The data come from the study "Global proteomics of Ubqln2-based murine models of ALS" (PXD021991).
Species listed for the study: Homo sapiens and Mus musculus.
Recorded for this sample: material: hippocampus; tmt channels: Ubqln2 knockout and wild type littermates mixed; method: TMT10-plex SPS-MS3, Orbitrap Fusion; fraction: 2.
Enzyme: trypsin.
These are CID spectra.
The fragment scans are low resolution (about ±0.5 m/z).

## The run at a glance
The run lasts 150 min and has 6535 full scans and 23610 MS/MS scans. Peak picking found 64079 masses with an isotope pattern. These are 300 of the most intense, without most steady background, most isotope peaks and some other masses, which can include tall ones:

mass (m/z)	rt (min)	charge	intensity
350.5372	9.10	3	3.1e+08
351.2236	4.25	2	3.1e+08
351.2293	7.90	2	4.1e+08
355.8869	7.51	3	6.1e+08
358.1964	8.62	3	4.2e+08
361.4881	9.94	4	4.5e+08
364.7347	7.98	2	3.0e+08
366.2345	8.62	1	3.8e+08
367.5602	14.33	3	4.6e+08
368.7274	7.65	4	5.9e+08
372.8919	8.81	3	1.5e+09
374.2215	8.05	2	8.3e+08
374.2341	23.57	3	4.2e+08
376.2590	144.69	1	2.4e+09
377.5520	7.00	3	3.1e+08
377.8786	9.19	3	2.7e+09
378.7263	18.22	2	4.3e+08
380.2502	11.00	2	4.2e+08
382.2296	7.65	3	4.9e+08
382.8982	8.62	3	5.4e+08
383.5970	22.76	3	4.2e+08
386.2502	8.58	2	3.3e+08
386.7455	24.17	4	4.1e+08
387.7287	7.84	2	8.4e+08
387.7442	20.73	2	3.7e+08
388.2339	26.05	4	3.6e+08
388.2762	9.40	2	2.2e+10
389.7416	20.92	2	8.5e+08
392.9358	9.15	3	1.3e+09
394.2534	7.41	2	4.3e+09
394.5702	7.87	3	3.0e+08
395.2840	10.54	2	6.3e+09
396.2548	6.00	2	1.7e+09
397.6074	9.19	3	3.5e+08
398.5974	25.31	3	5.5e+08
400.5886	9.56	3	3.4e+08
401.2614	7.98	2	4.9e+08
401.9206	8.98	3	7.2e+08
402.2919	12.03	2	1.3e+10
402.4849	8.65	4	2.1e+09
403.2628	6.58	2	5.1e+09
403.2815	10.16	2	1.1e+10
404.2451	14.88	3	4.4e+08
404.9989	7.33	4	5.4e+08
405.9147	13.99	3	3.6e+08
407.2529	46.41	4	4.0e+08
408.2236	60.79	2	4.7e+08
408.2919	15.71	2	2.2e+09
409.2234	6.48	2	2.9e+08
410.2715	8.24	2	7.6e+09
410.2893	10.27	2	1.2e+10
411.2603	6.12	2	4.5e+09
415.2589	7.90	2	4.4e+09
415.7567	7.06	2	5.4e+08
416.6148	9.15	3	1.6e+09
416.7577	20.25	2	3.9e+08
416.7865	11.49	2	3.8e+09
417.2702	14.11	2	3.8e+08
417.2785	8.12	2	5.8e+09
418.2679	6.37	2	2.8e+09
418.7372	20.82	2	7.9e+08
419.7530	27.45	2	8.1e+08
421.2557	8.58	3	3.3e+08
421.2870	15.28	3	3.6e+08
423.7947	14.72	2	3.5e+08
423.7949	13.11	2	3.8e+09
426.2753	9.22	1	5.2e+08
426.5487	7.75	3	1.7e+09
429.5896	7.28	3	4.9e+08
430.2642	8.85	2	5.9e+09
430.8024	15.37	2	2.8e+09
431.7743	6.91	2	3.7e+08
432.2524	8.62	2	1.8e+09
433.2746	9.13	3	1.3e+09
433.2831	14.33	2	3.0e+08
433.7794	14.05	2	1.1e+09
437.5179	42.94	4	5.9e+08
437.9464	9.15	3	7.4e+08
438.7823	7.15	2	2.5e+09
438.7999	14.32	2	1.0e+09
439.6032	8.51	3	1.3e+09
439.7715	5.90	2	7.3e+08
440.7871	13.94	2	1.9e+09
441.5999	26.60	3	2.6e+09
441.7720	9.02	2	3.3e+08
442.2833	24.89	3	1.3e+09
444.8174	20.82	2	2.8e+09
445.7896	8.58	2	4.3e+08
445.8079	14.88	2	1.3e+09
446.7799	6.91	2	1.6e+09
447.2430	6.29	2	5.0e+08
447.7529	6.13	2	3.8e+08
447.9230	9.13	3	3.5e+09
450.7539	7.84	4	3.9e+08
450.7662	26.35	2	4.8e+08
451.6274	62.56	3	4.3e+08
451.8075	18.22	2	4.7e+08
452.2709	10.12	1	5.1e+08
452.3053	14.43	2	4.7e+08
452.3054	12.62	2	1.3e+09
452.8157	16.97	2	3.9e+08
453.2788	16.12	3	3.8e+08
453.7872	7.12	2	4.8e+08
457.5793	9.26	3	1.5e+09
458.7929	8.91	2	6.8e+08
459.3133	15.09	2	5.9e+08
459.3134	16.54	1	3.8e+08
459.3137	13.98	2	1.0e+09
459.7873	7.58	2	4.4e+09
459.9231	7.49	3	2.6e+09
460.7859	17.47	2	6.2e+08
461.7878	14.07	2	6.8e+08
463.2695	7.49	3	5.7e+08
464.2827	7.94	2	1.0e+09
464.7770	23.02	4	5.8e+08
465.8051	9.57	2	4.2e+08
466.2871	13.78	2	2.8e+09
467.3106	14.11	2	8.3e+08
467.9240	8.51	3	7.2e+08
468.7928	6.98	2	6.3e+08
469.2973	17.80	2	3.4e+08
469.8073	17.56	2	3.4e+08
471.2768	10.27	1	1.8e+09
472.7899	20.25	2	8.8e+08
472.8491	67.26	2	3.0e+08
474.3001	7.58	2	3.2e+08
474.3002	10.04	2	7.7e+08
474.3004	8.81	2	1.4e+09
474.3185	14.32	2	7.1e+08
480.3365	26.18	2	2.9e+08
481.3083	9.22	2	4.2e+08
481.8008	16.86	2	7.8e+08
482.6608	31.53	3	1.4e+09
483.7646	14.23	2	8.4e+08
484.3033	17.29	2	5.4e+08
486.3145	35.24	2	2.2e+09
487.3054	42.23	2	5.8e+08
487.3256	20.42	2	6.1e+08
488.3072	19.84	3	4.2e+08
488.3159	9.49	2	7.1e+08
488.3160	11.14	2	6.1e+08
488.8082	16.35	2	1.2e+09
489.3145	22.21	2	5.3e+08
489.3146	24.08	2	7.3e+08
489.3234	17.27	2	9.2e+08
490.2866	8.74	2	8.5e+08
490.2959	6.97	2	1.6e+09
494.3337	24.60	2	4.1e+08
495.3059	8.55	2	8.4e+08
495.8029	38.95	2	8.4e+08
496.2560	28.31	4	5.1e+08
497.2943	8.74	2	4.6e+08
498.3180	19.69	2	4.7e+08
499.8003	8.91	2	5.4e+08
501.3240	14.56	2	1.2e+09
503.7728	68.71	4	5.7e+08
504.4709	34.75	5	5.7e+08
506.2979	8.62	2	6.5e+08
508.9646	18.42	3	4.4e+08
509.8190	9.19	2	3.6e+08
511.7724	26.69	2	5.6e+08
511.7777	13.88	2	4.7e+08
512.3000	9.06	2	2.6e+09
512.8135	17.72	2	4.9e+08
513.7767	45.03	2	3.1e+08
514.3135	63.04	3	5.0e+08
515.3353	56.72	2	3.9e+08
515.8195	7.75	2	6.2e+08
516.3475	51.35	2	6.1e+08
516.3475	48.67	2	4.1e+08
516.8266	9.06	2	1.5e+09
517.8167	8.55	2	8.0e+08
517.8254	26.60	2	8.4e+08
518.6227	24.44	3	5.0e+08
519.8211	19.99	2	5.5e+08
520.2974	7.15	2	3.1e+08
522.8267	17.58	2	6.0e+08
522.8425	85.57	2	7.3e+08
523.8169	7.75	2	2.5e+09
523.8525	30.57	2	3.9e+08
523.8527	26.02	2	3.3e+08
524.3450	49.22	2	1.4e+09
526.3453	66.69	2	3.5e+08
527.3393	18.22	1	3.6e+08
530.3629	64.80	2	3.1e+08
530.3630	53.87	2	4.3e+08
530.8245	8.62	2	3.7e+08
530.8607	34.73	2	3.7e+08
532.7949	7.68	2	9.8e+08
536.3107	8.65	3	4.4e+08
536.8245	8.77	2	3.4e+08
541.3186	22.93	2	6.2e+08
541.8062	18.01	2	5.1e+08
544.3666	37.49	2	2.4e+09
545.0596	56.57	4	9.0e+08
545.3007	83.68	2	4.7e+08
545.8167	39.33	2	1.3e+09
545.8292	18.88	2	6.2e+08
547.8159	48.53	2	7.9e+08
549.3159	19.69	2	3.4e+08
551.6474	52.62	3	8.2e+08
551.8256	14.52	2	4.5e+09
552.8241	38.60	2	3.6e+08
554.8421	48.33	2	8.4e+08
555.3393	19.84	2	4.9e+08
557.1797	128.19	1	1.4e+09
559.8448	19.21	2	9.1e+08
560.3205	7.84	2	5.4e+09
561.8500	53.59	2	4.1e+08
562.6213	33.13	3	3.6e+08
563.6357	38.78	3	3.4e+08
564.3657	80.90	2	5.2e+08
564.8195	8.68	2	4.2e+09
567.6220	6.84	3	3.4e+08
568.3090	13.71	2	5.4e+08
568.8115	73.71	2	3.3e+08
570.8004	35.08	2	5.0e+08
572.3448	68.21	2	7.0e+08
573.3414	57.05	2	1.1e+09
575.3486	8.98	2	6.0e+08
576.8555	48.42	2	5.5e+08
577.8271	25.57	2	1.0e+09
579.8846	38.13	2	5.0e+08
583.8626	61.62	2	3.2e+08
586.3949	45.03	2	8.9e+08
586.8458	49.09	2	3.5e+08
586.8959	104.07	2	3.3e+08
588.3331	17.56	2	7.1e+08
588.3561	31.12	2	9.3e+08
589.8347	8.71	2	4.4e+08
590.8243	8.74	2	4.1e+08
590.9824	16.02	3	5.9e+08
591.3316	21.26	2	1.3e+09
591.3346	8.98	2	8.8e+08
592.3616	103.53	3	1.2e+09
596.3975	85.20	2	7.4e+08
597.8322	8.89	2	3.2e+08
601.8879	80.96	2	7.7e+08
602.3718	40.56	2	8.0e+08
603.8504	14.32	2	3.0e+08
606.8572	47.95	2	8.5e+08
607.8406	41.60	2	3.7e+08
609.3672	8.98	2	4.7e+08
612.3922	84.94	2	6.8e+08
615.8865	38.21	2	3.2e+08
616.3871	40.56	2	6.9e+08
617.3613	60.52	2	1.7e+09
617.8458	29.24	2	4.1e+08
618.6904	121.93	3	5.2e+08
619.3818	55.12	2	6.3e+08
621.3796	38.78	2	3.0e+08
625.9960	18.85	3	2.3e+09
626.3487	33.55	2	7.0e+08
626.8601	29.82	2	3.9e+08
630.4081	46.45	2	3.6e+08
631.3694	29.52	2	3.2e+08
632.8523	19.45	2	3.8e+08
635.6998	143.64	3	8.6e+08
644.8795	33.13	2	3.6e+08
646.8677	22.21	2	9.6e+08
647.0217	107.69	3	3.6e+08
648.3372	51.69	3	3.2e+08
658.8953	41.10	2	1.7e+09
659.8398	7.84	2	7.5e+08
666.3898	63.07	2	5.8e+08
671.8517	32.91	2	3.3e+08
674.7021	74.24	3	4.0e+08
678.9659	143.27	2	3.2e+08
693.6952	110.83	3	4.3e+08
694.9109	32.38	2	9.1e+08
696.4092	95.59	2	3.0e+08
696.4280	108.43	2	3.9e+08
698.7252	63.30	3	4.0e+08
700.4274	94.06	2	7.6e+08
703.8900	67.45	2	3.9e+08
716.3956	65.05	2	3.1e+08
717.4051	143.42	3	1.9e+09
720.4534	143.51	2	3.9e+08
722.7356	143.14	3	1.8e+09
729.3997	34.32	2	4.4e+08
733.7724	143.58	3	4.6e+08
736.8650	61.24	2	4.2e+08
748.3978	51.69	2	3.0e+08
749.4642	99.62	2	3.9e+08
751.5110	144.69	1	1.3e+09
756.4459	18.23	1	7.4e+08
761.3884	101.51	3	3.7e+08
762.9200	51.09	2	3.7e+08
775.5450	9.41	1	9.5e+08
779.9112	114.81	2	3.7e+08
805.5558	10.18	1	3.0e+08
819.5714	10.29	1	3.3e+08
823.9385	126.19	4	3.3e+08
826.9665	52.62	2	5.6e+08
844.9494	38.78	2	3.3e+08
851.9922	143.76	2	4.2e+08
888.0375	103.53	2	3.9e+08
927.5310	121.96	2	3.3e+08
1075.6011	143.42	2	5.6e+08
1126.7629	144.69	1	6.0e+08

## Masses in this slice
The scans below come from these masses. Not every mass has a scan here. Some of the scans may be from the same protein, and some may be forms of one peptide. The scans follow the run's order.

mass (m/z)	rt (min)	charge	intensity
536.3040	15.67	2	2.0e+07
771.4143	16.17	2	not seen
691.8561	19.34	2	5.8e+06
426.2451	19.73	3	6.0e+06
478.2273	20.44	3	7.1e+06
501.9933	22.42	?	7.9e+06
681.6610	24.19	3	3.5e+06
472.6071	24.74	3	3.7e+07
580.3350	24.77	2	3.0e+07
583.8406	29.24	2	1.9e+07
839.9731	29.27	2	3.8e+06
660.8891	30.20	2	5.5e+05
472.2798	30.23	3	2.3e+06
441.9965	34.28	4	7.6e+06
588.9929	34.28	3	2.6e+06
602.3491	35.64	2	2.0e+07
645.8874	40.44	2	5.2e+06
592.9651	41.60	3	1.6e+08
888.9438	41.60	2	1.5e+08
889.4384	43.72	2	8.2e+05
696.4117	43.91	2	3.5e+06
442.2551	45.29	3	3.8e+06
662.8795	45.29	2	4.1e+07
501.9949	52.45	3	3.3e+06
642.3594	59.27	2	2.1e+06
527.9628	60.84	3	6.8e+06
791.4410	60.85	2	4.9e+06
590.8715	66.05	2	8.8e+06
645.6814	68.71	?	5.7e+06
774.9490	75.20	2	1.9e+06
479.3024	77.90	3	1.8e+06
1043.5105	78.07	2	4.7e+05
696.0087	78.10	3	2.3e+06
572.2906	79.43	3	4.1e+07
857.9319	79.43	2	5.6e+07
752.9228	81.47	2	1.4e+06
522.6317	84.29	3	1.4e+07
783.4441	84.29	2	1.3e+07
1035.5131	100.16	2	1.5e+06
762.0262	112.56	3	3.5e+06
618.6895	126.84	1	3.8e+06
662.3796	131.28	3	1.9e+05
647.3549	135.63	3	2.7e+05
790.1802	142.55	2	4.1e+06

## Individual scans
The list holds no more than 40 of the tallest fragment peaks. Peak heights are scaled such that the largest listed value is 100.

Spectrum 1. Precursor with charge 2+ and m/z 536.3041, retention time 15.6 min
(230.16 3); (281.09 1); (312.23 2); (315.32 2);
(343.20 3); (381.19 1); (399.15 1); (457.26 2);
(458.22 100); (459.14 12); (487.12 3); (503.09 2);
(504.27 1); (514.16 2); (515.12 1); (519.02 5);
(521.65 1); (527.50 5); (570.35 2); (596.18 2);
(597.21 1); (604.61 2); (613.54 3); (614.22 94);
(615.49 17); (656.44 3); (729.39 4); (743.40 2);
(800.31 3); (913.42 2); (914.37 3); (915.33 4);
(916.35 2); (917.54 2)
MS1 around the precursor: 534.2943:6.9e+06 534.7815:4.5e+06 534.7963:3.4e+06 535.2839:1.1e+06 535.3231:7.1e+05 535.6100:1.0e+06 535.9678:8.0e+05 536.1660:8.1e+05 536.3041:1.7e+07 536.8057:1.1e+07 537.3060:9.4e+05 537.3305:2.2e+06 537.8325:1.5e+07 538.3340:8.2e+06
What each peak is:
614.22: y6+
729.39: y7+
343.20: b1+
458.22: b2+
656.44: b4+
743.40: b5+
800.31: b6+
596.18: y6-H2O+
459.14: b2+ isotope
Top hit: [TMT6plex]-LDPTSGPR [85%] / [TMT6plex]-IDPTSGPR [10%]
Mass alone cannot separate the I and L versions.

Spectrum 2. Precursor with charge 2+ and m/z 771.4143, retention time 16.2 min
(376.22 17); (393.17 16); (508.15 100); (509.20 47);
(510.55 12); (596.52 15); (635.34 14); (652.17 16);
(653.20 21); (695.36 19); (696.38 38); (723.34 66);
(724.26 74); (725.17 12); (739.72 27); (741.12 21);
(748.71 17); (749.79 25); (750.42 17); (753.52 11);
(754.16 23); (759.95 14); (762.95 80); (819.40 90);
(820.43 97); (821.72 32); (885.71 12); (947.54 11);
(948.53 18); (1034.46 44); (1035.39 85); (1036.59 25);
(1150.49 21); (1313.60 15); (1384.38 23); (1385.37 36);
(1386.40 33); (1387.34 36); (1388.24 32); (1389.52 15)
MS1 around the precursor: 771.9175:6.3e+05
What each peak is:
376.22: y1+
635.34: y4+
819.40: y6+
947.54: y8+
1034.46: y9+
393.17: b1+
508.15: b2+
652.17: b4+
723.34: b5+
820.43: b6+
Top hit: [TMT6plex]-YDSGAPSTGTK[TMT6plex] [99%]

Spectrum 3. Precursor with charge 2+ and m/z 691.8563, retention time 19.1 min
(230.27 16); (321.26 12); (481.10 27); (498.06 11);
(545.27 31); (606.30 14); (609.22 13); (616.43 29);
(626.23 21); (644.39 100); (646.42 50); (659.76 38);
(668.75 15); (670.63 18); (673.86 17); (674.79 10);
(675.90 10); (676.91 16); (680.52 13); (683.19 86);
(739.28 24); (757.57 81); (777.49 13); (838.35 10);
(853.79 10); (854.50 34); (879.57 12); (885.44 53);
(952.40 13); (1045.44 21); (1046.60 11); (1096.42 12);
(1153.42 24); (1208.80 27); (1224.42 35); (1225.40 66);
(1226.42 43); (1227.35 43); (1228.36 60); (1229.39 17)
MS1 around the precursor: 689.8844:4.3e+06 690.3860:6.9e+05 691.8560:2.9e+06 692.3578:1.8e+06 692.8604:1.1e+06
What each peak is:
498.06: y3+
626.23: y4+
739.28: y5+
838.35: y6+
952.40: y7+
1096.42: y9+
545.27: b4+
644.39: b5+
757.57: b6+
885.44: b7+
1045.44: b8+
1208.80: b9+
321.26: y2-NH3+
481.10: y3-NH3+
609.22: y4-NH3+
683.19: prec-H2O++
1046.60: b8+ isotope
Top hit: [TMT6plex]-GGSNVIQC[Carbamidomethyl]YR [99%]

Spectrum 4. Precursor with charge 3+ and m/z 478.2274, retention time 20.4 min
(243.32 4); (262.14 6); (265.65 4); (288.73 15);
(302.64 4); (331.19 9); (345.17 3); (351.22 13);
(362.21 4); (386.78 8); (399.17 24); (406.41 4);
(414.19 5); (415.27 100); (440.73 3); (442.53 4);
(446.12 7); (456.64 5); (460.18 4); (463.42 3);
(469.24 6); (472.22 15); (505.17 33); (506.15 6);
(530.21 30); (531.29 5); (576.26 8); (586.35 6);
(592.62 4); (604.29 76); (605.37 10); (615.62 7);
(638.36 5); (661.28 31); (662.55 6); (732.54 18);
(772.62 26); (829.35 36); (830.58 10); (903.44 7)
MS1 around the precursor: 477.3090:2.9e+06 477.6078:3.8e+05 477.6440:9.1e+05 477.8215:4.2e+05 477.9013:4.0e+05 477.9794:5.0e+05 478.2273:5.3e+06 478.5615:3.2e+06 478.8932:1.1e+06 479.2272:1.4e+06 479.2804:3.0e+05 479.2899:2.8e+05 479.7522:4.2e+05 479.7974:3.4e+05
What each peak is:
262.14: y2+
399.17: y3+
530.21: y4+
265.65: y4++
661.28: y5+
331.19: y5++
829.35: y7+
415.27: y7++
345.17: b1+
505.17: b2+
604.29: b3+
351.22: b4++
386.78: b5++
903.44: b6+
576.26: a3+
472.22: prec-H2O+++
506.15: b2+ isotope
531.29: y4+ isotope
605.37: b3+ isotope
Top hit: [TMT6plex]-DC[Carbamidomethyl]VPAMMHSR [99%]

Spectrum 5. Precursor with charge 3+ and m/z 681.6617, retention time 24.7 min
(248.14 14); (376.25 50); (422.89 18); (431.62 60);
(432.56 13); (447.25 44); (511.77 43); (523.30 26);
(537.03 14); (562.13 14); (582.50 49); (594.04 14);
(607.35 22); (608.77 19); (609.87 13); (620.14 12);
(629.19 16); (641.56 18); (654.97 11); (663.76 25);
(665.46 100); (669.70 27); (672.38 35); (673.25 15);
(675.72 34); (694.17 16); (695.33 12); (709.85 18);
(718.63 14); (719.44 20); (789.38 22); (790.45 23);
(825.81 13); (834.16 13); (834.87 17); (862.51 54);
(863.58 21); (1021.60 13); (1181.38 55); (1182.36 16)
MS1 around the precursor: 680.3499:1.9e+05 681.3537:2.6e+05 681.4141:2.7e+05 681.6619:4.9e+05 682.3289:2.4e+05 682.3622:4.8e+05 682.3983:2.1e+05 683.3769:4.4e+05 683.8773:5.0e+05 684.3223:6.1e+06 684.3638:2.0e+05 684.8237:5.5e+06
What each peak is:
376.25: y1+
447.25: y2+
607.35: y3+
862.51: y6+
431.62: y6++
562.13: y8++
620.14: y9++
1021.60: b7+
1181.38: b8+
582.50: b8-H2O++
709.85: b11-H2O++
863.58: y6+ isotope
1182.36: b8+ isotope
Top hit: [TMT6plex]-SYNPNDTC[Carbamidomethyl]PASC[Carbamidomethyl]AK[TMT6plex] [99%]

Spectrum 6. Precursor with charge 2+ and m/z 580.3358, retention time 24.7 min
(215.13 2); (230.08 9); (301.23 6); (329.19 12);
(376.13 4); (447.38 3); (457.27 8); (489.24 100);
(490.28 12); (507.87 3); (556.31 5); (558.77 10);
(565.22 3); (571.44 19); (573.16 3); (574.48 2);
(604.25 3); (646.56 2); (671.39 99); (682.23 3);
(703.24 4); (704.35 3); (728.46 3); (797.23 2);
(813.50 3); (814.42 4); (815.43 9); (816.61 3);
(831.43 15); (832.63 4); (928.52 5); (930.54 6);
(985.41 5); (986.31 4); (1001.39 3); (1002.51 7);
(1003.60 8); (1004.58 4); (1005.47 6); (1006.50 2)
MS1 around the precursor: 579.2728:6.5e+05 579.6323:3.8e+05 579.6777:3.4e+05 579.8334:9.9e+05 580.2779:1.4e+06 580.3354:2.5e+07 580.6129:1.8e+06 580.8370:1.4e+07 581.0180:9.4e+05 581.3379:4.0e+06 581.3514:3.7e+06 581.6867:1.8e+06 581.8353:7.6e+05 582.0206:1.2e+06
What each peak is:
489.24: y5+
604.25: y6+
703.24: y7+
831.43: y8+
329.19: b1+
457.27: b2+
556.31: b3+
671.39: b4+
728.46: b5+
815.43: b6+
928.52: b7+
985.41: b8+
215.13: y2-NH3+
814.42: y8-NH3+
301.23: a1+
571.44: prec-H2O++
490.28: y5+ isotope
816.61: b6+ isotope
986.31: b8+ isotope
Top hit: [TMT6plex]-VQVDGSIGR [99%]

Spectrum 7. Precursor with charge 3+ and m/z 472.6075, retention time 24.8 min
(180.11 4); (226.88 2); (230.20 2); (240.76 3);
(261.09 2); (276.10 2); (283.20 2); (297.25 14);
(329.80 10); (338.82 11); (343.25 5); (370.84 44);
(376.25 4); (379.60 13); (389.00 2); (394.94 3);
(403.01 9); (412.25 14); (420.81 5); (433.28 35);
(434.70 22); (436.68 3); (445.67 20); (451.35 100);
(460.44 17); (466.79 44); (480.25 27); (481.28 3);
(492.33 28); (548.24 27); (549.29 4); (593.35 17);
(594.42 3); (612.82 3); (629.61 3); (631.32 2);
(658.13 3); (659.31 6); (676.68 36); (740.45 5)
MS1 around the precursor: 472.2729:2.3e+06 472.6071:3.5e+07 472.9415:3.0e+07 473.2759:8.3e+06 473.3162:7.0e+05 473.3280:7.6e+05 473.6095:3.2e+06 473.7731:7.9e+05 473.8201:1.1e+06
What each peak is:
376.25: y1+
433.28: y2+
548.24: y3+
338.82: y4++
412.25: y5++
343.25: b1+
480.25: b2+
240.76: b2++
593.35: b3+
297.25: b3++
740.45: b4+
370.84: b4++
434.70: b5++
492.33: b6++
659.31: y4-NH3+
466.79: prec-H2O+++
481.28: b2+ isotope
549.29: y3+ isotope
594.42: b3+ isotope
Top hit: [TMT6plex]-IHLM[Oxidation]QN[Deamidated]GK[TMT6plex] [99%]

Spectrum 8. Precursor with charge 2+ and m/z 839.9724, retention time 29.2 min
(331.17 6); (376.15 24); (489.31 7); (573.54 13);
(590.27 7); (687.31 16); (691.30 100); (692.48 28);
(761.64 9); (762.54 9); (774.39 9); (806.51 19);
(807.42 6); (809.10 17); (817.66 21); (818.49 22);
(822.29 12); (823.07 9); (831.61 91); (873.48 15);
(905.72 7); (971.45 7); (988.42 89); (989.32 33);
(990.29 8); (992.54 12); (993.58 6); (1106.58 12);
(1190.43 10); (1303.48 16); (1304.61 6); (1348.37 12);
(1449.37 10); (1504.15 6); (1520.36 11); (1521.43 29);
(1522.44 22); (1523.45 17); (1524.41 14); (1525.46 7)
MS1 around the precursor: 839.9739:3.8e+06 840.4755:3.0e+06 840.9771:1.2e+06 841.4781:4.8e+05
What each peak is:
376.15: y1+
489.31: y2+
590.27: y3+
691.30: y4+
806.51: y5+
905.72: y6+
992.54: y7+
1106.58: y8+
331.17: b1+
687.31: b4+
774.39: b5+
873.48: b6+
988.42: b7+
1190.43: b9+
1303.48: b10+
971.45: b7-NH3+
692.48: y4+ isotope
807.42: y5+ isotope
989.32: b7+ isotope
993.58: y7+ isotope
1304.61: b10+ isotope
Top hit: [TMT6plex]-TNQNSVDTTLK[TMT6plex] [99%]

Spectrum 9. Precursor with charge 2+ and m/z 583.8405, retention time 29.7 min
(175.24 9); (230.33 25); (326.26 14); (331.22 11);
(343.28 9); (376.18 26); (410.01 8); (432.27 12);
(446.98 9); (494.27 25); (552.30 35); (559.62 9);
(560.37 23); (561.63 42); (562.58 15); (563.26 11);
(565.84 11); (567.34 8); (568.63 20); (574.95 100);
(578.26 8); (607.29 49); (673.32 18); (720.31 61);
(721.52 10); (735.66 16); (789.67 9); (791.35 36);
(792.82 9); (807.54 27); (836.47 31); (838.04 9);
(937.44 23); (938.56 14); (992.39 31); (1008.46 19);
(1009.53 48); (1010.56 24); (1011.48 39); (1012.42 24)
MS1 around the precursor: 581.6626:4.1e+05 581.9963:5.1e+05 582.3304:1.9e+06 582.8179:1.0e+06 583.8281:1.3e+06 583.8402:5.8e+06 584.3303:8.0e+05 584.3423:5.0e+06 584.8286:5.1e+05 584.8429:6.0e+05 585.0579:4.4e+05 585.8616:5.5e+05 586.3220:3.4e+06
What each peak is:
175.24: y1+
446.98: y4+
560.37: y5+
673.32: y6+
836.47: y7+
331.22: b1+
494.27: b2+
607.29: b3+
720.31: b4+
807.54: b5+
992.39: b7+
574.95: prec-H2O++
Top hit: [TMT6plex]-TYLISGQR [99%]

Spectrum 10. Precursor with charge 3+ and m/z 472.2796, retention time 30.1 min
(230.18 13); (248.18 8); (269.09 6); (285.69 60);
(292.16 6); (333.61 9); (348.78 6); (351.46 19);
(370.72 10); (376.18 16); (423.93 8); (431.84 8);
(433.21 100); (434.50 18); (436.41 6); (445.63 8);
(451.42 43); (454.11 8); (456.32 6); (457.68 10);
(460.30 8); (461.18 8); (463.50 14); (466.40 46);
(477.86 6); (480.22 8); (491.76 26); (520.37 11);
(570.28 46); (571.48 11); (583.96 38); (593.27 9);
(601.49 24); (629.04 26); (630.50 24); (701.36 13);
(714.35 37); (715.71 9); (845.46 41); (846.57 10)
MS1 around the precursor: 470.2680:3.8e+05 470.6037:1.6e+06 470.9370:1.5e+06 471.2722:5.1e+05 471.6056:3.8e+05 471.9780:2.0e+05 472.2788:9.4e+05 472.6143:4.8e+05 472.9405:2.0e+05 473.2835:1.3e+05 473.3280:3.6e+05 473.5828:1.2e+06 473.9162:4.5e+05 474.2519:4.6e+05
What each peak is:
376.18: y1+
433.21: y2+
570.28: y3+
285.69: y3++
701.36: y4+
351.46: y4++
451.42: y6++
714.35: b5+
845.46: b6+
491.76: b7++
520.37: b8++
292.16: b4-H2O++
348.78: b5-H2O++
466.40: prec-H2O+++
571.48: y3+ isotope
846.57: b6+ isotope
Top hit: [TMT6plex]-VGQSIMHGK[TMT6plex] [99%]

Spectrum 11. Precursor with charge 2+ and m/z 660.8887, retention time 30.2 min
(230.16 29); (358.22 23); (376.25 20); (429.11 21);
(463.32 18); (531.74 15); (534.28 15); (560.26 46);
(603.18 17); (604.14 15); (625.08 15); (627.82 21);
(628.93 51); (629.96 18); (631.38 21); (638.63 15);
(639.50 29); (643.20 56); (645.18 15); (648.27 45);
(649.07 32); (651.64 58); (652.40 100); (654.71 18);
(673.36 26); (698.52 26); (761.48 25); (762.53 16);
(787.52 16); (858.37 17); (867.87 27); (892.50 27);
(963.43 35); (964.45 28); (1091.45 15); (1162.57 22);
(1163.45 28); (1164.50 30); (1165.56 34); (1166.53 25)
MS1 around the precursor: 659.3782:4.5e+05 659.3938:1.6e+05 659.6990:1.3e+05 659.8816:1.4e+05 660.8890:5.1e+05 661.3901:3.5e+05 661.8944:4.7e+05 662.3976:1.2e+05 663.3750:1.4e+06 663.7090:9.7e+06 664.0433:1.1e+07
What each peak is:
376.25: y1+
463.32: y2+
534.28: y3+
648.27: y4+
761.48: y5+
892.50: y6+
963.43: y7+
358.22: b1+
429.11: b2+
560.26: b3+
673.36: b4+
787.52: b5+
858.37: b6+
631.38: y4-NH3+
651.64: prec-H2O++
762.53: y5+ isotope
Top hit: [TMT6plex]-QAMLNASK[TMT6plex] [99%]

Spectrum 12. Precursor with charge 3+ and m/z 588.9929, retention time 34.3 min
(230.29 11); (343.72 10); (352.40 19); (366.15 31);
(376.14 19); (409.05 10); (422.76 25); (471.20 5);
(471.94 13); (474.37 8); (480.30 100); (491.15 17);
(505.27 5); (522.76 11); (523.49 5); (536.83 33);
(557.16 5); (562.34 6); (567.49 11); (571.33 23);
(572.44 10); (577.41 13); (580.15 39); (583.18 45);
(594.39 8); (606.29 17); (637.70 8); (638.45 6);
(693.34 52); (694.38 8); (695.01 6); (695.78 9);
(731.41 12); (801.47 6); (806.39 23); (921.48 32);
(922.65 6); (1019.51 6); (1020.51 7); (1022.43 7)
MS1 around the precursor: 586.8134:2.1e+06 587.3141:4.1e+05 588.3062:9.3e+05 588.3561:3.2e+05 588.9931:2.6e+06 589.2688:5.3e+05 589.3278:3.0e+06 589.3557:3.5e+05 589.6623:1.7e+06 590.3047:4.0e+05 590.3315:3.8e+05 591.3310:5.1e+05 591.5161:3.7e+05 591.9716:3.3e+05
What each peak is:
376.14: y1+
491.15: y2+
606.29: y3+
693.34: y4+
806.39: y5+
921.48: y6+
594.39: b3+
731.41: b4+
366.15: b4++
422.76: b5++
536.83: b7++
580.15: b8++
637.70: b9++
695.78: b10++
471.20: b6-H2O++
571.33: b8-H2O++
480.30: b2+ or b6++
577.41: y8-H2O++ or b3-NH3+
583.18: prec-H2O+++
694.38: y4+ isotope
922.65: y6+ isotope
Top hit: [TMT6plex]-HLNHLDISDDK[TMT6plex] [99%]

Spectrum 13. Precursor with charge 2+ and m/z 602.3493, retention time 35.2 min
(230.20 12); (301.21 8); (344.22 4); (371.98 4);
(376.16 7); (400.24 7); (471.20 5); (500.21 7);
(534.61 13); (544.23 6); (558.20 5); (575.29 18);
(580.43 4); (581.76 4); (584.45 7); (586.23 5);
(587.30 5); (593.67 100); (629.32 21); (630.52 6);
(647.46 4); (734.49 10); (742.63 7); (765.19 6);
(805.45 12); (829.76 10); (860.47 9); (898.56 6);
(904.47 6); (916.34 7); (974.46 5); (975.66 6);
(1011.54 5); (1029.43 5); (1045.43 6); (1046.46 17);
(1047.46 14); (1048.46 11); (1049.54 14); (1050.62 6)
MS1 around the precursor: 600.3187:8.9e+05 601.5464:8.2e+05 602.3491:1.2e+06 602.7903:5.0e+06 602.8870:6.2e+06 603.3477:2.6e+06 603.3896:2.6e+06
What each peak is:
575.29: y5+
860.47: y8+
344.22: b1+
500.21: b3+
629.32: b4+
916.34: b7+
1029.43: b8+
558.20: y5-NH3+
898.56: b7-H2O+
1011.54: b8-H2O+
593.67: prec-H2O++
Top hit: [TMT6plex]-NGVELSSLR [99%]

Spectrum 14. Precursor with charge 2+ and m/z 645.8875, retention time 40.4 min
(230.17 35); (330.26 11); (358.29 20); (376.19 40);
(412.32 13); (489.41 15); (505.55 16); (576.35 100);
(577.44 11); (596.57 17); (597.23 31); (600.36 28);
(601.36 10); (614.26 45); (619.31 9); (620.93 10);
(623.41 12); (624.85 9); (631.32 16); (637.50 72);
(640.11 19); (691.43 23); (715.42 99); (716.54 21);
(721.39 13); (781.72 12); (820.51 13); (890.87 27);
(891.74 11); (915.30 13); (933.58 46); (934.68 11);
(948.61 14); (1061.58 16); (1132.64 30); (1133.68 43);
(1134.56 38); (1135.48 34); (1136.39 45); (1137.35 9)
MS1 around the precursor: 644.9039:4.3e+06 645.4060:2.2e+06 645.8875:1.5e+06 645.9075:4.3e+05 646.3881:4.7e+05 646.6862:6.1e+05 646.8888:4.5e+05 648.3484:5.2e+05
What each peak is:
376.19: y1+
489.41: y2+
576.35: y3+
691.43: y4+
820.51: y5+
933.58: y6+
358.29: b1+
600.36: b3+
715.42: b4+
330.26: a1+
577.44: y3+ isotope
601.36: b3+ isotope
716.54: b4+ isotope
934.68: y6+ isotope
Top hit: [TMT6plex]-QLEDSLK[TMT6plex] [99%]

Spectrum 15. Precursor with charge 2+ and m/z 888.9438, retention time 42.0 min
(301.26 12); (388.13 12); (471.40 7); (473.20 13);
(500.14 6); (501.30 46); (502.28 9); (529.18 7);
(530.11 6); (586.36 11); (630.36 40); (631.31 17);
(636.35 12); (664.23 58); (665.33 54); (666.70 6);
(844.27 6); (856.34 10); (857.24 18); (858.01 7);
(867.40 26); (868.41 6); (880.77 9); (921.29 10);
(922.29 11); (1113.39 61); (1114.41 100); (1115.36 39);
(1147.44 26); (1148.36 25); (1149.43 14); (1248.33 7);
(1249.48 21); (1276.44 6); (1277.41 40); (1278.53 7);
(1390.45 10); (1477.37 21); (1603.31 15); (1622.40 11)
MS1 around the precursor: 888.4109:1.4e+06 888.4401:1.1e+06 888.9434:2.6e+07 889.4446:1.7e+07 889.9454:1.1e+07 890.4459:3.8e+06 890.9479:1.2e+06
What each peak is:
529.18: y4+
630.36: y5+
856.34: y7+
1113.39: y9+
1276.44: y10+
301.26: b1+
388.13: b2+
501.30: b3+
664.23: b4+
921.29: b6+
1147.44: b8+
1248.33: b9+
473.20: a3+
636.35: a4+
880.77: prec-NH3++
502.28: b3+ isotope
631.31: y5+ isotope
Top hit: [TMT6plex]-ASLYPC[Carbamidomethyl]PETPQER [99%]

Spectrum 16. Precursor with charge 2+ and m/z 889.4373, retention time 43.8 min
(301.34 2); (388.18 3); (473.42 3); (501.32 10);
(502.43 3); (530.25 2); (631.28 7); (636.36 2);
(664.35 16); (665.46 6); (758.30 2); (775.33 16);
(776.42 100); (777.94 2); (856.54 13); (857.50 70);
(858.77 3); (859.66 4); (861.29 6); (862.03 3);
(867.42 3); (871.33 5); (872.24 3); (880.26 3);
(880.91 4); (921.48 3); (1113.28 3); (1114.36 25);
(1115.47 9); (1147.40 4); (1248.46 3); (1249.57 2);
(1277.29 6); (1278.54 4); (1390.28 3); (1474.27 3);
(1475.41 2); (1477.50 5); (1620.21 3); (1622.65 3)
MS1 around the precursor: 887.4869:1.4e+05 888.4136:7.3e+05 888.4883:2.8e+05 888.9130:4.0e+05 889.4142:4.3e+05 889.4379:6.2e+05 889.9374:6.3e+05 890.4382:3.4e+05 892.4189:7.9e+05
Against scan 15, the neutral mass is about 0.99 Da heavier. Recurring here: that scan's b1+, b2+, b3+, b4+, b6+, b8+ and b9+.
What each peak is:
530.25: y4+
631.28: y5+
857.50: y7+
1114.36: y9+
1277.29: y10+
1477.50: y12+
301.34: b1+
388.18: b2+
501.32: b3+
664.35: b4+
921.48: b6+
1147.40: b8+
1248.46: b9+
636.36: a4+
880.26: prec-H2O++
502.43: b3+ isotope
665.46: b4+ isotope
1115.47: y9+ isotope
1249.57: b9+ isotope
Top hit: [TMT6plex]-ASLYPC[Carbamidomethyl]PETPQ[Deamidated]ER [95%]

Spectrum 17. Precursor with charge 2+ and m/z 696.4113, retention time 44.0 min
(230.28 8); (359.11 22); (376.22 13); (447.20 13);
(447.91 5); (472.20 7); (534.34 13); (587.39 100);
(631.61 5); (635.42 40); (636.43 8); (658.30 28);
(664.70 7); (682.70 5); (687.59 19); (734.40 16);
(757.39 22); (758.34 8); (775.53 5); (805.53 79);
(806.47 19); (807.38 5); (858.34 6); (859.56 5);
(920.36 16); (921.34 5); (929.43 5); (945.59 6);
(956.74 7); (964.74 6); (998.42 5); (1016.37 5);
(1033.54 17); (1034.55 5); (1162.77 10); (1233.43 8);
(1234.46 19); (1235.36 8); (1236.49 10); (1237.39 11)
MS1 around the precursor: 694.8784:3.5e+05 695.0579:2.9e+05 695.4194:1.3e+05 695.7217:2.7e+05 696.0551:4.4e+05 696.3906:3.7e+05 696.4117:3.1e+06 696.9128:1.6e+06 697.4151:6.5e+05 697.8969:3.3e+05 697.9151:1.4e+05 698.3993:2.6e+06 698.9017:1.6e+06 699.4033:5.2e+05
What each peak is:
376.22: y1+
447.20: y2+
534.34: y3+
635.42: y4+
734.40: y5+
805.53: y6+
920.36: y7+
1033.54: y8+
359.11: b1+
472.20: b2+
587.39: b3+
658.30: b4+
757.39: b5+
858.34: b6+
945.59: b7+
1016.37: b8+
998.42: b8-H2O+
687.59: prec-H2O++
636.43: y4+ isotope
758.34: b5+ isotope
806.47: y6+ isotope
921.34: y7+ isotope
1034.55: y8+ isotope
Top hit: [TMT6plex]-ELDAVTSAK[TMT6plex] [99%]

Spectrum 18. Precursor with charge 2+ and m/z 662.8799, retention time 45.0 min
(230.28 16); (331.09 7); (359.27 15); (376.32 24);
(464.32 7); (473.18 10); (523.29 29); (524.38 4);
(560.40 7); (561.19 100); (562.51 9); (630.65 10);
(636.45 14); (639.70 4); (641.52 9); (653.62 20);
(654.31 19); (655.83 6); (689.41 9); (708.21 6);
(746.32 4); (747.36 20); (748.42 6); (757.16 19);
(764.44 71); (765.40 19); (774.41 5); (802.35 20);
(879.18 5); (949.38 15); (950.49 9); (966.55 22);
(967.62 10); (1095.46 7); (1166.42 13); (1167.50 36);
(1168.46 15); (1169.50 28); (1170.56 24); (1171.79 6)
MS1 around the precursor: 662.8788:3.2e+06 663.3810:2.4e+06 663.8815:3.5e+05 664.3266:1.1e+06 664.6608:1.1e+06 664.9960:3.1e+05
What each peak is:
376.32: y1+
523.29: y2+
636.45: y3+
764.44: y4+
966.55: y6+
561.19: b3+
689.41: b4+
802.35: b5+
949.38: b6+
747.36: y4-NH3+
331.09: a1+
774.41: a5+
359.27: b1+ or y1-NH3+
524.38: y2+ isotope
748.42: y4-NH3+ isotope
765.40: y4+ isotope
950.49: b6+ isotope
967.62: y6+ isotope
Top hit: [TMT6plex]-ESDQLFK[TMT6plex] [99%]

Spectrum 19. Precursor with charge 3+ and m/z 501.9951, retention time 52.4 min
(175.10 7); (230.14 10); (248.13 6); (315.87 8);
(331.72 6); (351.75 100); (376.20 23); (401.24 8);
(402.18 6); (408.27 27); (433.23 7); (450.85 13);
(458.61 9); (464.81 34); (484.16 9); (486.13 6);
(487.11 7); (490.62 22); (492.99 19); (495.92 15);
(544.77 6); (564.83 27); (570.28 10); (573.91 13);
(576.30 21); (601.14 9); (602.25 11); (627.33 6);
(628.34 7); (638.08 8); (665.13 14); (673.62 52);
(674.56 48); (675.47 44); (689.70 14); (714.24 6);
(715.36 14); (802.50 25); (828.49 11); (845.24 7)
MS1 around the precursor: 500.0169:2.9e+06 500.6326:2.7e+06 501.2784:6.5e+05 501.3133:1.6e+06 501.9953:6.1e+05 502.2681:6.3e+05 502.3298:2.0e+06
What each peak is:
376.20: y1+
576.30: y3+
802.50: y5+
351.75: b2++
408.27: b3++
464.81: b4++
564.83: b6++
495.92: prec-H2O+++
Top hit: [TMT6plex]-K[TMT6plex]DLLAEK[TMT6plex] [90%]

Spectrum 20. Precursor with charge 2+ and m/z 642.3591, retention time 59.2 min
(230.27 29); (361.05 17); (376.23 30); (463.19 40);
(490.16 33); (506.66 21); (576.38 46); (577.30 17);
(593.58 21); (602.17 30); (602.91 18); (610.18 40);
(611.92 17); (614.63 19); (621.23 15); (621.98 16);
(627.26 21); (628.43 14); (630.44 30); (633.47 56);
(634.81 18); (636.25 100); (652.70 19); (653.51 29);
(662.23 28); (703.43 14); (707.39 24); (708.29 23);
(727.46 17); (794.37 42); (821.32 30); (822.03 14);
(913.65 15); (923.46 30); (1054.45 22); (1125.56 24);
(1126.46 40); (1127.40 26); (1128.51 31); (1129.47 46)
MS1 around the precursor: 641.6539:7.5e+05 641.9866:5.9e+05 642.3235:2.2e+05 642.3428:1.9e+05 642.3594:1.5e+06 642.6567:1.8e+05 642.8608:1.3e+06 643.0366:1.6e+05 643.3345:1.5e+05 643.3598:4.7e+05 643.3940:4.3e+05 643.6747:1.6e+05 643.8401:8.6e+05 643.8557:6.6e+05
What each peak is:
376.23: y1+
463.19: y2+
576.38: y3+
707.39: y4+
794.37: y5+
923.46: y6+
361.05: b1+
490.16: b2+
708.29: b4+
821.32: b5+
633.47: prec-H2O++
Top hit: [TMT6plex]-MESMLSK[TMT6plex] [99%]

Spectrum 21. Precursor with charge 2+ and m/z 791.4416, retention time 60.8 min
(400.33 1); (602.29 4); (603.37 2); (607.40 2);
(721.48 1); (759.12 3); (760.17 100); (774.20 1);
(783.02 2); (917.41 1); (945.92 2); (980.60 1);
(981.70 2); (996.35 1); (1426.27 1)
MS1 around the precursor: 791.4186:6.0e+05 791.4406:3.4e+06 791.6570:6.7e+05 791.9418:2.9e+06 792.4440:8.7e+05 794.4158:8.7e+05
What each peak is:
607.40: y3+
400.33: b2+
602.29: b4+
603.37: b4+ isotope
Top hit: [TMT6plex]-AVSDM[Oxidation]LIAC[Carbamidomethyl]K[TMT6plex] [90%]

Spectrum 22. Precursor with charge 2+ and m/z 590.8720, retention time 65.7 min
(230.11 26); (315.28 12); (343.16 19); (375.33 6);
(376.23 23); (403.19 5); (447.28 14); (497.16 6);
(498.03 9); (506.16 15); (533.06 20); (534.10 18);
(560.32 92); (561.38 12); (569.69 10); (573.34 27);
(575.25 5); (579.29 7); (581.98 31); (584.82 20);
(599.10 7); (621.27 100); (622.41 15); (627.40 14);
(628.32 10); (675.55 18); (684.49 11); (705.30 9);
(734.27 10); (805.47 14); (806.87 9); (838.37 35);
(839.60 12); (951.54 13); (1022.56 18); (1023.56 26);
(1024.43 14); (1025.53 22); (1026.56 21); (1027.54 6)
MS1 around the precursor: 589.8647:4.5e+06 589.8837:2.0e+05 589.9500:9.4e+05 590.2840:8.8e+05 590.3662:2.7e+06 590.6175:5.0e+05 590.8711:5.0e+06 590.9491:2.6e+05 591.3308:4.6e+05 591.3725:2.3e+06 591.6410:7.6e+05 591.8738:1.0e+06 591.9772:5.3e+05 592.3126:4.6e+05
What each peak is:
375.33: y3+
838.37: y8+
343.16: b1+
447.28: b7++
315.28: a1+
581.98: prec-H2O++
Top hit: [TMT6plex]-IHAALASLR [95%]

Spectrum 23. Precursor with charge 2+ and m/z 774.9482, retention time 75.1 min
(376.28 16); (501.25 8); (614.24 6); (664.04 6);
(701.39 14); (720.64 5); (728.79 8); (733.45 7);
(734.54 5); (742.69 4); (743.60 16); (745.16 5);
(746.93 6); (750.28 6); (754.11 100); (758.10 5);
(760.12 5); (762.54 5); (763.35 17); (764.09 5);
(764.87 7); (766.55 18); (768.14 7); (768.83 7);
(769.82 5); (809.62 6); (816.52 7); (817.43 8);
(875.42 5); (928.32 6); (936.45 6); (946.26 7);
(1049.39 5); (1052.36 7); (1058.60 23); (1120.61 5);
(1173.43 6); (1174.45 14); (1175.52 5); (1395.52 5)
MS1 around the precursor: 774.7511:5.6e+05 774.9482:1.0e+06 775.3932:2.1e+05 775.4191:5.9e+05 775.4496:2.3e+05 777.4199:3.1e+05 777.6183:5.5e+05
What each peak is:
376.28: y1+
733.45: y4+
501.25: b3+
614.24: b4+
701.39: b5+
816.52: b6+
1058.60: b8+
Top hit: [TMT6plex]-SIAISDELDK[TMT6plex] [99%]

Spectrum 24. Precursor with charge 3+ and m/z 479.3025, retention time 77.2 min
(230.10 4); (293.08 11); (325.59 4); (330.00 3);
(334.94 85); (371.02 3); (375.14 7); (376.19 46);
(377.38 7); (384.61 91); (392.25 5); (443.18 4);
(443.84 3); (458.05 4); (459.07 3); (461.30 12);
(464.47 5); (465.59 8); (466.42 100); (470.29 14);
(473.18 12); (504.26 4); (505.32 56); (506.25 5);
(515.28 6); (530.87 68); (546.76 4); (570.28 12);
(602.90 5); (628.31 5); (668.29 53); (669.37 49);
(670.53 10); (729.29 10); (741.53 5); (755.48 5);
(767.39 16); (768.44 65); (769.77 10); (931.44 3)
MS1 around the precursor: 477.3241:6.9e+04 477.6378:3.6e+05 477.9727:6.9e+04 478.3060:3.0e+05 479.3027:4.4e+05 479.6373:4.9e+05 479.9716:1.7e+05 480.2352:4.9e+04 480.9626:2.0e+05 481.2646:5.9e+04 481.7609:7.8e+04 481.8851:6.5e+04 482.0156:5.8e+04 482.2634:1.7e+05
What each peak is:
376.19: y1+
505.32: y2+
668.29: y3+
767.39: y4+
570.28: b3+
768.44: b5+
931.44: b6+
466.42: b6++
530.87: b7++
334.94: b4++ or y3++
384.61: b5++ or y4++
473.18: prec-H2O+++
377.38: y1+ isotope
506.25: y2+ isotope
Top hit: [TMT6plex]-VQIVVYEK[TMT6plex] [99%]

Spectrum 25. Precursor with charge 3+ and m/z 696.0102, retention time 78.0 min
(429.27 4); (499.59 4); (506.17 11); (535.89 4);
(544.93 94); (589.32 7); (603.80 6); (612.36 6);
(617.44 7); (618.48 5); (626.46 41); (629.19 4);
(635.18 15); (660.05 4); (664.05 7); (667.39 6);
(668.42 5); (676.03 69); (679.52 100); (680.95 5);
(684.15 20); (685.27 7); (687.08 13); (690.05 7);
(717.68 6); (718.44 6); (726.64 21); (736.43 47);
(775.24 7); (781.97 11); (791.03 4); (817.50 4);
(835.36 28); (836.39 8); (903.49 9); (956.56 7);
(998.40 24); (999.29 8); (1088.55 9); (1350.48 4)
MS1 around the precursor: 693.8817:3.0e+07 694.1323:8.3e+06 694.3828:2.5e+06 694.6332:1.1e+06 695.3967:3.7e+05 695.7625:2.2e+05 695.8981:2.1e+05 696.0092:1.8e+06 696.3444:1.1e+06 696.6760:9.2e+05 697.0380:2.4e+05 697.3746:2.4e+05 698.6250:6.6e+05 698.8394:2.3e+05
What each peak is:
506.17: y4+
635.18: y5+
736.43: y6+
835.36: y7+
998.40: y8+
499.59: y8++
589.32: b3+
903.49: b6+
1088.55: b8+
544.93: b8++
626.46: b9++
676.03: b10++
726.64: b11++
791.03: b12++
956.56: b15++
617.44: b9-H2O++
781.97: b12-H2O++
690.05: prec-H2O+++
836.39: y7+ isotope
999.29: y8+ isotope
Top hit: [TMT6plex]-M[Oxidation]VIWGANAYVTEEDSR [99%]

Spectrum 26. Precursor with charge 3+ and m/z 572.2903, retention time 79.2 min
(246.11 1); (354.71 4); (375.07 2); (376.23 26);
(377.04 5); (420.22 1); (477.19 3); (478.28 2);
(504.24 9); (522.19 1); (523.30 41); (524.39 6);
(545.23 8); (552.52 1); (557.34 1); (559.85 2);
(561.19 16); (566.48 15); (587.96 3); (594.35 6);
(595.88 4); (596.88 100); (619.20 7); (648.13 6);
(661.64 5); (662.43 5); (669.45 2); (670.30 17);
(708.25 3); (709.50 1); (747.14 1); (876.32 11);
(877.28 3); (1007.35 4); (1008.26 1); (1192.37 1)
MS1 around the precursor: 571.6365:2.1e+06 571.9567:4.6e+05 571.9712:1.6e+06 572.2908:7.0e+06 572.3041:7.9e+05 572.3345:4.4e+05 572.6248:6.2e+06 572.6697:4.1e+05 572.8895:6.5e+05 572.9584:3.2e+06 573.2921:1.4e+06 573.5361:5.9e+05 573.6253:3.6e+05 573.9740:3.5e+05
What each peak is:
376.23: y1+
523.30: y2+
594.35: y3+
708.25: y4+
354.71: y4++
876.32: b5+
1007.35: b6+
504.24: b6++
561.19: b7++
1192.37: b8+
596.88: b8++
670.30: b9++
566.48: prec-H2O+++
377.04: y1+ isotope
524.39: y2+ isotope
877.28: b5+ isotope
1008.26: b6+ isotope
Top hit: [TMT6plex]-C[Carbamidomethyl]LDEEMNAFK[TMT6plex] [99%]

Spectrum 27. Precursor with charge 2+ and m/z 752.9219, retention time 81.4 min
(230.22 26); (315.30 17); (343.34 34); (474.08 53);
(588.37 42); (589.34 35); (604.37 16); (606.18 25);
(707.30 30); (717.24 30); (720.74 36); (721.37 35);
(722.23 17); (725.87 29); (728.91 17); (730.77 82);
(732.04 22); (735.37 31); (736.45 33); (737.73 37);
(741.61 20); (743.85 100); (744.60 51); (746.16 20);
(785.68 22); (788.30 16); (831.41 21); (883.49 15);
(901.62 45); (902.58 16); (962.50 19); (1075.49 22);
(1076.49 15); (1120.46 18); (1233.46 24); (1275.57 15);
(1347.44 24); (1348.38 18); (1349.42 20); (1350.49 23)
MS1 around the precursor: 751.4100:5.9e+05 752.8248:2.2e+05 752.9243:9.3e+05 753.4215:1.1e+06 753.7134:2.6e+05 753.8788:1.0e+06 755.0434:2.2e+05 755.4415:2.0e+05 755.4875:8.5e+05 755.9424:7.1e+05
What each peak is:
788.30: y7+
901.62: y8+
1075.49: y10+
604.37: b4+
717.24: b5+
831.41: b6+
962.50: b7+
1120.46: b9+
1233.46: b10+
883.49: y8-H2O+
743.85: prec-H2O++
902.58: y8+ isotope
1076.49: y10+ isotope
Top hit: [TMT6plex]-SLSSLNMGTLPR [99%]

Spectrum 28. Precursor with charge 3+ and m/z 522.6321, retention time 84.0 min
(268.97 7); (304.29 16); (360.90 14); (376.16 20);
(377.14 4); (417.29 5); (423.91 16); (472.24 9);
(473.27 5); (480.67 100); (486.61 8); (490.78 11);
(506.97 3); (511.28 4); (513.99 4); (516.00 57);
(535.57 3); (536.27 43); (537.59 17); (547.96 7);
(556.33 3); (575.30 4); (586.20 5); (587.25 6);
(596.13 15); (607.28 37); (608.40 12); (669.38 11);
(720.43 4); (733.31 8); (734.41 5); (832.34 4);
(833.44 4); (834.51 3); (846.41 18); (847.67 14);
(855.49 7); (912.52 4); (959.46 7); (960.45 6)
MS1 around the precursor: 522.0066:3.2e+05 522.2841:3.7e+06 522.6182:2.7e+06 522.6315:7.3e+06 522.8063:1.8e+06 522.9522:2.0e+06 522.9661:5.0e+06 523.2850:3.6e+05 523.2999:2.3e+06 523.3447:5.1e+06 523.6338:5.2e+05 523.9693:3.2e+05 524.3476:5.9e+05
What each peak is:
376.16: y1+
536.27: y2+
607.28: y3+
304.29: y3++
720.43: y4+
360.90: y4++
833.44: y5+
417.29: y5++
733.31: b5+
846.41: b6+
423.91: b6++
959.46: b7+
480.67: b7++
516.00: b8++
596.13: b9++
377.14: y1+ isotope
608.40: y3+ isotope
834.51: y5+ isotope
Top hit: [TMT6plex]-AVSDMLIAC[Carbamidomethyl]K[TMT6plex] [99%]

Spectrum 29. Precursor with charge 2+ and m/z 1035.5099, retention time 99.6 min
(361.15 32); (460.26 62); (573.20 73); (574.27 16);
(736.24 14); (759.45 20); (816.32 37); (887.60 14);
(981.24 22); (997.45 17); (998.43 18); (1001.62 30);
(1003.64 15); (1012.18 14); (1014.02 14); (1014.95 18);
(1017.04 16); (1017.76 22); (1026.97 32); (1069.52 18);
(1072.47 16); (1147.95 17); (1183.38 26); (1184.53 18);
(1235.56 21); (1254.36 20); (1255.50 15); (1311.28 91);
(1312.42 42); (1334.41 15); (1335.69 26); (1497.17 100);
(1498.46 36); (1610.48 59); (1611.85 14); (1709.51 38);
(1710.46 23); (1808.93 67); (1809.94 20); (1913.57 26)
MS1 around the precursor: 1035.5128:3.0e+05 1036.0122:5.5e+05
Relative to scan 25, the neutral mass is about 16.00 Da lighter. Shared peaks include that scan's y6+ and y8+. Moved by the same mass: scan 25's b3+ to 573.20, b6+ to 887.60, b8+ to 1072.47.
What each peak is:
736.24: y6+
998.43: y8+
1069.52: y9+
1183.38: y10+
1254.36: y11+
1311.28: y12+
1497.17: y13+
1610.48: y14+
1709.51: y15+
361.15: b1+
460.26: b2+
573.20: b3+
759.45: b4+
816.32: b5+
887.60: b6+
1001.62: b7+
1072.47: b8+
1235.56: b9+
1334.41: b10+
1808.93: b14+
981.24: y8-NH3+
574.27: b3+ isotope
1184.53: y10+ isotope
1255.50: y11+ isotope
1312.42: y12+ isotope
1710.46: y15+ isotope
1809.94: b14+ isotope
Top hit: [TMT6plex]-MVIWGANAYVTEEDSR [99%]

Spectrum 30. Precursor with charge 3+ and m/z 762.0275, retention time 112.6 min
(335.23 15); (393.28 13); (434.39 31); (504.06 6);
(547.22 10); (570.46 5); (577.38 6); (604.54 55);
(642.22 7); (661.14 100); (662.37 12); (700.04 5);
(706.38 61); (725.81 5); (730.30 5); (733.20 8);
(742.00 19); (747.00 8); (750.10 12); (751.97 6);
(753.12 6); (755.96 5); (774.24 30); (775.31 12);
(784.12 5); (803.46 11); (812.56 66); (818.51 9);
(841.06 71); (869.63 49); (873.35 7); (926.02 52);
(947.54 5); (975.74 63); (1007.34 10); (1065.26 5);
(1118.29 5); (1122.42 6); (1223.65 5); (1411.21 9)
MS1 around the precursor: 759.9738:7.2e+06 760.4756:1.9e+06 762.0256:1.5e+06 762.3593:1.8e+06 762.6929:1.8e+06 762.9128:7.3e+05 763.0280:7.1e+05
What each peak is:
335.23: y2+
434.39: y3+
547.22: y4+
604.54: y5+
661.14: y6+
774.24: y7+
873.35: y8+
393.28: b1+
1007.34: b6+
1122.42: b7+
1411.21: b9+
706.38: b9++
812.56: b11++
841.06: b12++
869.63: b13++
926.02: b14++
975.74: b15++
747.00: b10-H2O++
803.46: b11-H2O++
775.31: y7+ isotope
Top hit: [TMT6plex]-YPC[Carbamidomethyl]DLEDC[Carbamidomethyl]EVLGGLVC[Carbamidomethyl]R [99%]

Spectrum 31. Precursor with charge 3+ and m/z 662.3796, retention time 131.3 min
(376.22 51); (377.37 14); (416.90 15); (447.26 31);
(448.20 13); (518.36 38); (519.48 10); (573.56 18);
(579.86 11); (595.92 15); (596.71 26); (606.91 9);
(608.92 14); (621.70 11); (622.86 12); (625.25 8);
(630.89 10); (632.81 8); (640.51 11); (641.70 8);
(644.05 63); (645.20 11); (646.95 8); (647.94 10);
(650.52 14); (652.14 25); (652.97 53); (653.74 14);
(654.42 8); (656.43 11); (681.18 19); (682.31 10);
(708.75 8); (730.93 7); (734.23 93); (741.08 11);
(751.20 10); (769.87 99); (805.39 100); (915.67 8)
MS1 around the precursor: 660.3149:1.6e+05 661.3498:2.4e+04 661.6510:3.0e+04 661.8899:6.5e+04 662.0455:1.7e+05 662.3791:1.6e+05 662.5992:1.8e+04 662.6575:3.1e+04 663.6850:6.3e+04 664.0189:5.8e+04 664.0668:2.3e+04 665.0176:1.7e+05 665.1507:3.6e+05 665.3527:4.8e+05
What each peak is:
376.22: y1+
447.26: y2+
518.36: y3+
681.18: y4+
915.67: b7+
595.92: b9++
734.23: b11++
769.87: b12++
805.39: b13++
377.37: y1+ isotope
448.20: y2+ isotope
519.48: y3+ isotope
682.31: y4+ isotope
Top hit: [TMT6plex]-TLAESALQM[Oxidation]LYAAK[TMT6plex] isolated at M+1 [98%]

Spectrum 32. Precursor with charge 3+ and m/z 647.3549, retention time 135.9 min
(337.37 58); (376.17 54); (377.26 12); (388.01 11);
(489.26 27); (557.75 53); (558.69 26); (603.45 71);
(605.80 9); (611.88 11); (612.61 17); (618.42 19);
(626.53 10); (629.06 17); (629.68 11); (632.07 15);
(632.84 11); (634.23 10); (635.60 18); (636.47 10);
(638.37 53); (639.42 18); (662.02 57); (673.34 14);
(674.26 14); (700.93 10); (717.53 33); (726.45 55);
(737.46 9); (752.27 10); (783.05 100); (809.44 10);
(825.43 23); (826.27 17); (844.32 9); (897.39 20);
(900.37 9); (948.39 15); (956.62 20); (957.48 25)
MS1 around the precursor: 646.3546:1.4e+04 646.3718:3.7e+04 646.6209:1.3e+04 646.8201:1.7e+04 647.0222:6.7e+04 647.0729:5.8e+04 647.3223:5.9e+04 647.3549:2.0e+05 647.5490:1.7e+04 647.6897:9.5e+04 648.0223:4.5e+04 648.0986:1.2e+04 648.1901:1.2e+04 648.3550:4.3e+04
What each peak is:
376.17: y1+
489.26: y2+
618.42: y3+
717.53: y4+
612.61: b8++
662.02: b9++
726.45: b10++
783.05: b11++
603.45: b3+ or b8-H2O++
377.26: y1+ isotope
Top hit: [TMT6plex]-DEELFC[Carbamidomethyl]TVVELK[TMT6plex] [99%]

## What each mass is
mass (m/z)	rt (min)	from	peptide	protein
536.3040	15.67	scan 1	[TMT6plex]-LDPTSGPR	Lmo7
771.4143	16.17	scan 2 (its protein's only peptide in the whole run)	[TMT6plex]-YDSGAPSTGTK[TMT6plex]	Ncor2 (rests on one peptide)
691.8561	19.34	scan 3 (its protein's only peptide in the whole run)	[TMT6plex]-GGSNVIQC[Carbamidomethyl]YR	Ablim3 (rests on one peptide)
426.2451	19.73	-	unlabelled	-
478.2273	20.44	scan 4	[TMT6plex]-DC[Carbamidomethyl]VPAMMHSR	Washc4
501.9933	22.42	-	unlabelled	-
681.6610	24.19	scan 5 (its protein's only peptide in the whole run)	[TMT6plex]-SYNPNDTC[Carbamidomethyl]PASC[Carbamidomethyl]AK[TMT6plex]	Tspan13 (rests on one peptide)
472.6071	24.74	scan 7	[TMT6plex]-IHLM[Oxidation]QN[Deamidated]GK[TMT6plex]	Syt1 (or a close relative)
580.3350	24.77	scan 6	[TMT6plex]-VQVDGSIGR	Adcy9
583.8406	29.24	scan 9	[TMT6plex]-TYLISGQR	Adcy9
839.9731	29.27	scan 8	[TMT6plex]-TNQNSVDTTLK[TMT6plex]	Zyg11b
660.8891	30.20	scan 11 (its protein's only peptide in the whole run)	[TMT6plex]-QAMLNASK[TMT6plex]	Arhgef4 (rests on one peptide)
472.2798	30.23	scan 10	[TMT6plex]-VGQSIMHGK[TMT6plex]	Adcy9
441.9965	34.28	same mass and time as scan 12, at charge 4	[TMT6plex]-HLNHLDISDDK[TMT6plex]	Zyg11b
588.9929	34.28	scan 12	[TMT6plex]-HLNHLDISDDK[TMT6plex]	Zyg11b
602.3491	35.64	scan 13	[TMT6plex]-NGVELSSLR	Gripap1
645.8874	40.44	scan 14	[TMT6plex]-QLEDSLK[TMT6plex]	Gcc2
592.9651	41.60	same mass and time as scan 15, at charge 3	[TMT6plex]-ASLYPC[Carbamidomethyl]PETPQER	Atp6v0a1
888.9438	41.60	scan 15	[TMT6plex]-ASLYPC[Carbamidomethyl]PETPQER	Atp6v0a1
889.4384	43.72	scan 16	[TMT6plex]-ASLYPC[Carbamidomethyl]PETPQ[Deamidated]ER	Atp6v0a1
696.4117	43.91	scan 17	[TMT6plex]-ELDAVTSAK[TMT6plex]	Gcc2
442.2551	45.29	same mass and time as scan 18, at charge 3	[TMT6plex]-ESDQLFK[TMT6plex]	Ttc39c
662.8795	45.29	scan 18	[TMT6plex]-ESDQLFK[TMT6plex]	Ttc39c
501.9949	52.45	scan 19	[TMT6plex]-K[TMT6plex]DLLAEK[TMT6plex]	Gnaz (or a close relative)
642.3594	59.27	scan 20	[TMT6plex]-MESMLSK[TMT6plex]	Washc4
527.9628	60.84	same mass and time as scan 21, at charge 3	[TMT6plex]-AVSDM[Oxidation]LIAC[Carbamidomethyl]K[TMT6plex]	Tln2
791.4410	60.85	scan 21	[TMT6plex]-AVSDM[Oxidation]LIAC[Carbamidomethyl]K[TMT6plex]	Tln2
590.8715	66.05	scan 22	[TMT6plex]-IHAALASLR	Ttc39c
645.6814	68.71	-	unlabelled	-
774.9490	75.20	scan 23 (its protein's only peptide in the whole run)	[TMT6plex]-SIAISDELDK[TMT6plex]	C8orf34 (or a close relative) (rests on one peptide)
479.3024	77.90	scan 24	[TMT6plex]-VQIVVYEK[TMT6plex]	Pcyox1l
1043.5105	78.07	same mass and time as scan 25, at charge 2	[TMT6plex]-M[Oxidation]VIWGANAYVTEEDSR	Bphl
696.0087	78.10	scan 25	[TMT6plex]-M[Oxidation]VIWGANAYVTEEDSR	Bphl
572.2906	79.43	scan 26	[TMT6plex]-C[Carbamidomethyl]LDEEMNAFK[TMT6plex]	Septin6
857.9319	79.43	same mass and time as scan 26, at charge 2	[TMT6plex]-C[Carbamidomethyl]LDEEMNAFK[TMT6plex]	Septin6
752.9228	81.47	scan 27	[TMT6plex]-SLSSLNMGTLPR	Grip1
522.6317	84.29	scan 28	[TMT6plex]-AVSDMLIAC[Carbamidomethyl]K[TMT6plex]	Tln2
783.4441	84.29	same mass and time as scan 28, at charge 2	[TMT6plex]-AVSDMLIAC[Carbamidomethyl]K[TMT6plex]	Tln2
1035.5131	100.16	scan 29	[TMT6plex]-MVIWGANAYVTEEDSR	Bphl
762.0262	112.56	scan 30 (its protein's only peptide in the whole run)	[TMT6plex]-YPC[Carbamidomethyl]DLEDC[Carbamidomethyl]EVLGGLVC[Carbamidomethyl]R	Frmd8 (rests on one peptide)
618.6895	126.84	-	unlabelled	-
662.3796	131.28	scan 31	[TMT6plex]-TLAESALQM[Oxidation]LYAAK[TMT6plex] isolated at M+1	Tln2
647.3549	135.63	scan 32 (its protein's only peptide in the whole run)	[TMT6plex]-DEELFC[Carbamidomethyl]TVVELK[TMT6plex]	Serpina3n (rests on one peptide)
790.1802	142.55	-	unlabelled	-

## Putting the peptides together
- Scans 4 and 20: 2 peptides of WASH complex subunit 4 (Washc4, Q3UMB9). These scans cover residues 416-422 and 639-648 of its 1173 residues.
- Scans 6, 9 and 10: 3 peptides of Adenylate cyclase type 9 (Adcy9, P51830). These scans cover residues 313-321, 568-575 and 1264-1272 of its 1353 residues.
- Scans 8 and 12: 2 peptides of Protein zyg-11 homolog B (Zyg11b, Q3UFS0). These scans cover residues 238-248 and 505-515 of its 744 residues.
- Scans 14 and 17: 2 peptides of GRIP and coiled-coil domain-containing protein 2 (Gcc2, Q8CHG3). These scans cover residues 331-337 and 837-845 of its 1680 residues.
- Scans 18 and 22: 2 peptides of Tetratricopeptide repeat protein 39C (Ttc39c, Q8VE09). These scans cover residues 44-50 and 567-575 of its 580 residues.
- Scans 21, 28 and 31: 2 peptides of Talin-2 (Tln2, Q71LX4). These scans cover residues 1770-1783 and 2123-2132 of its 2375 residues.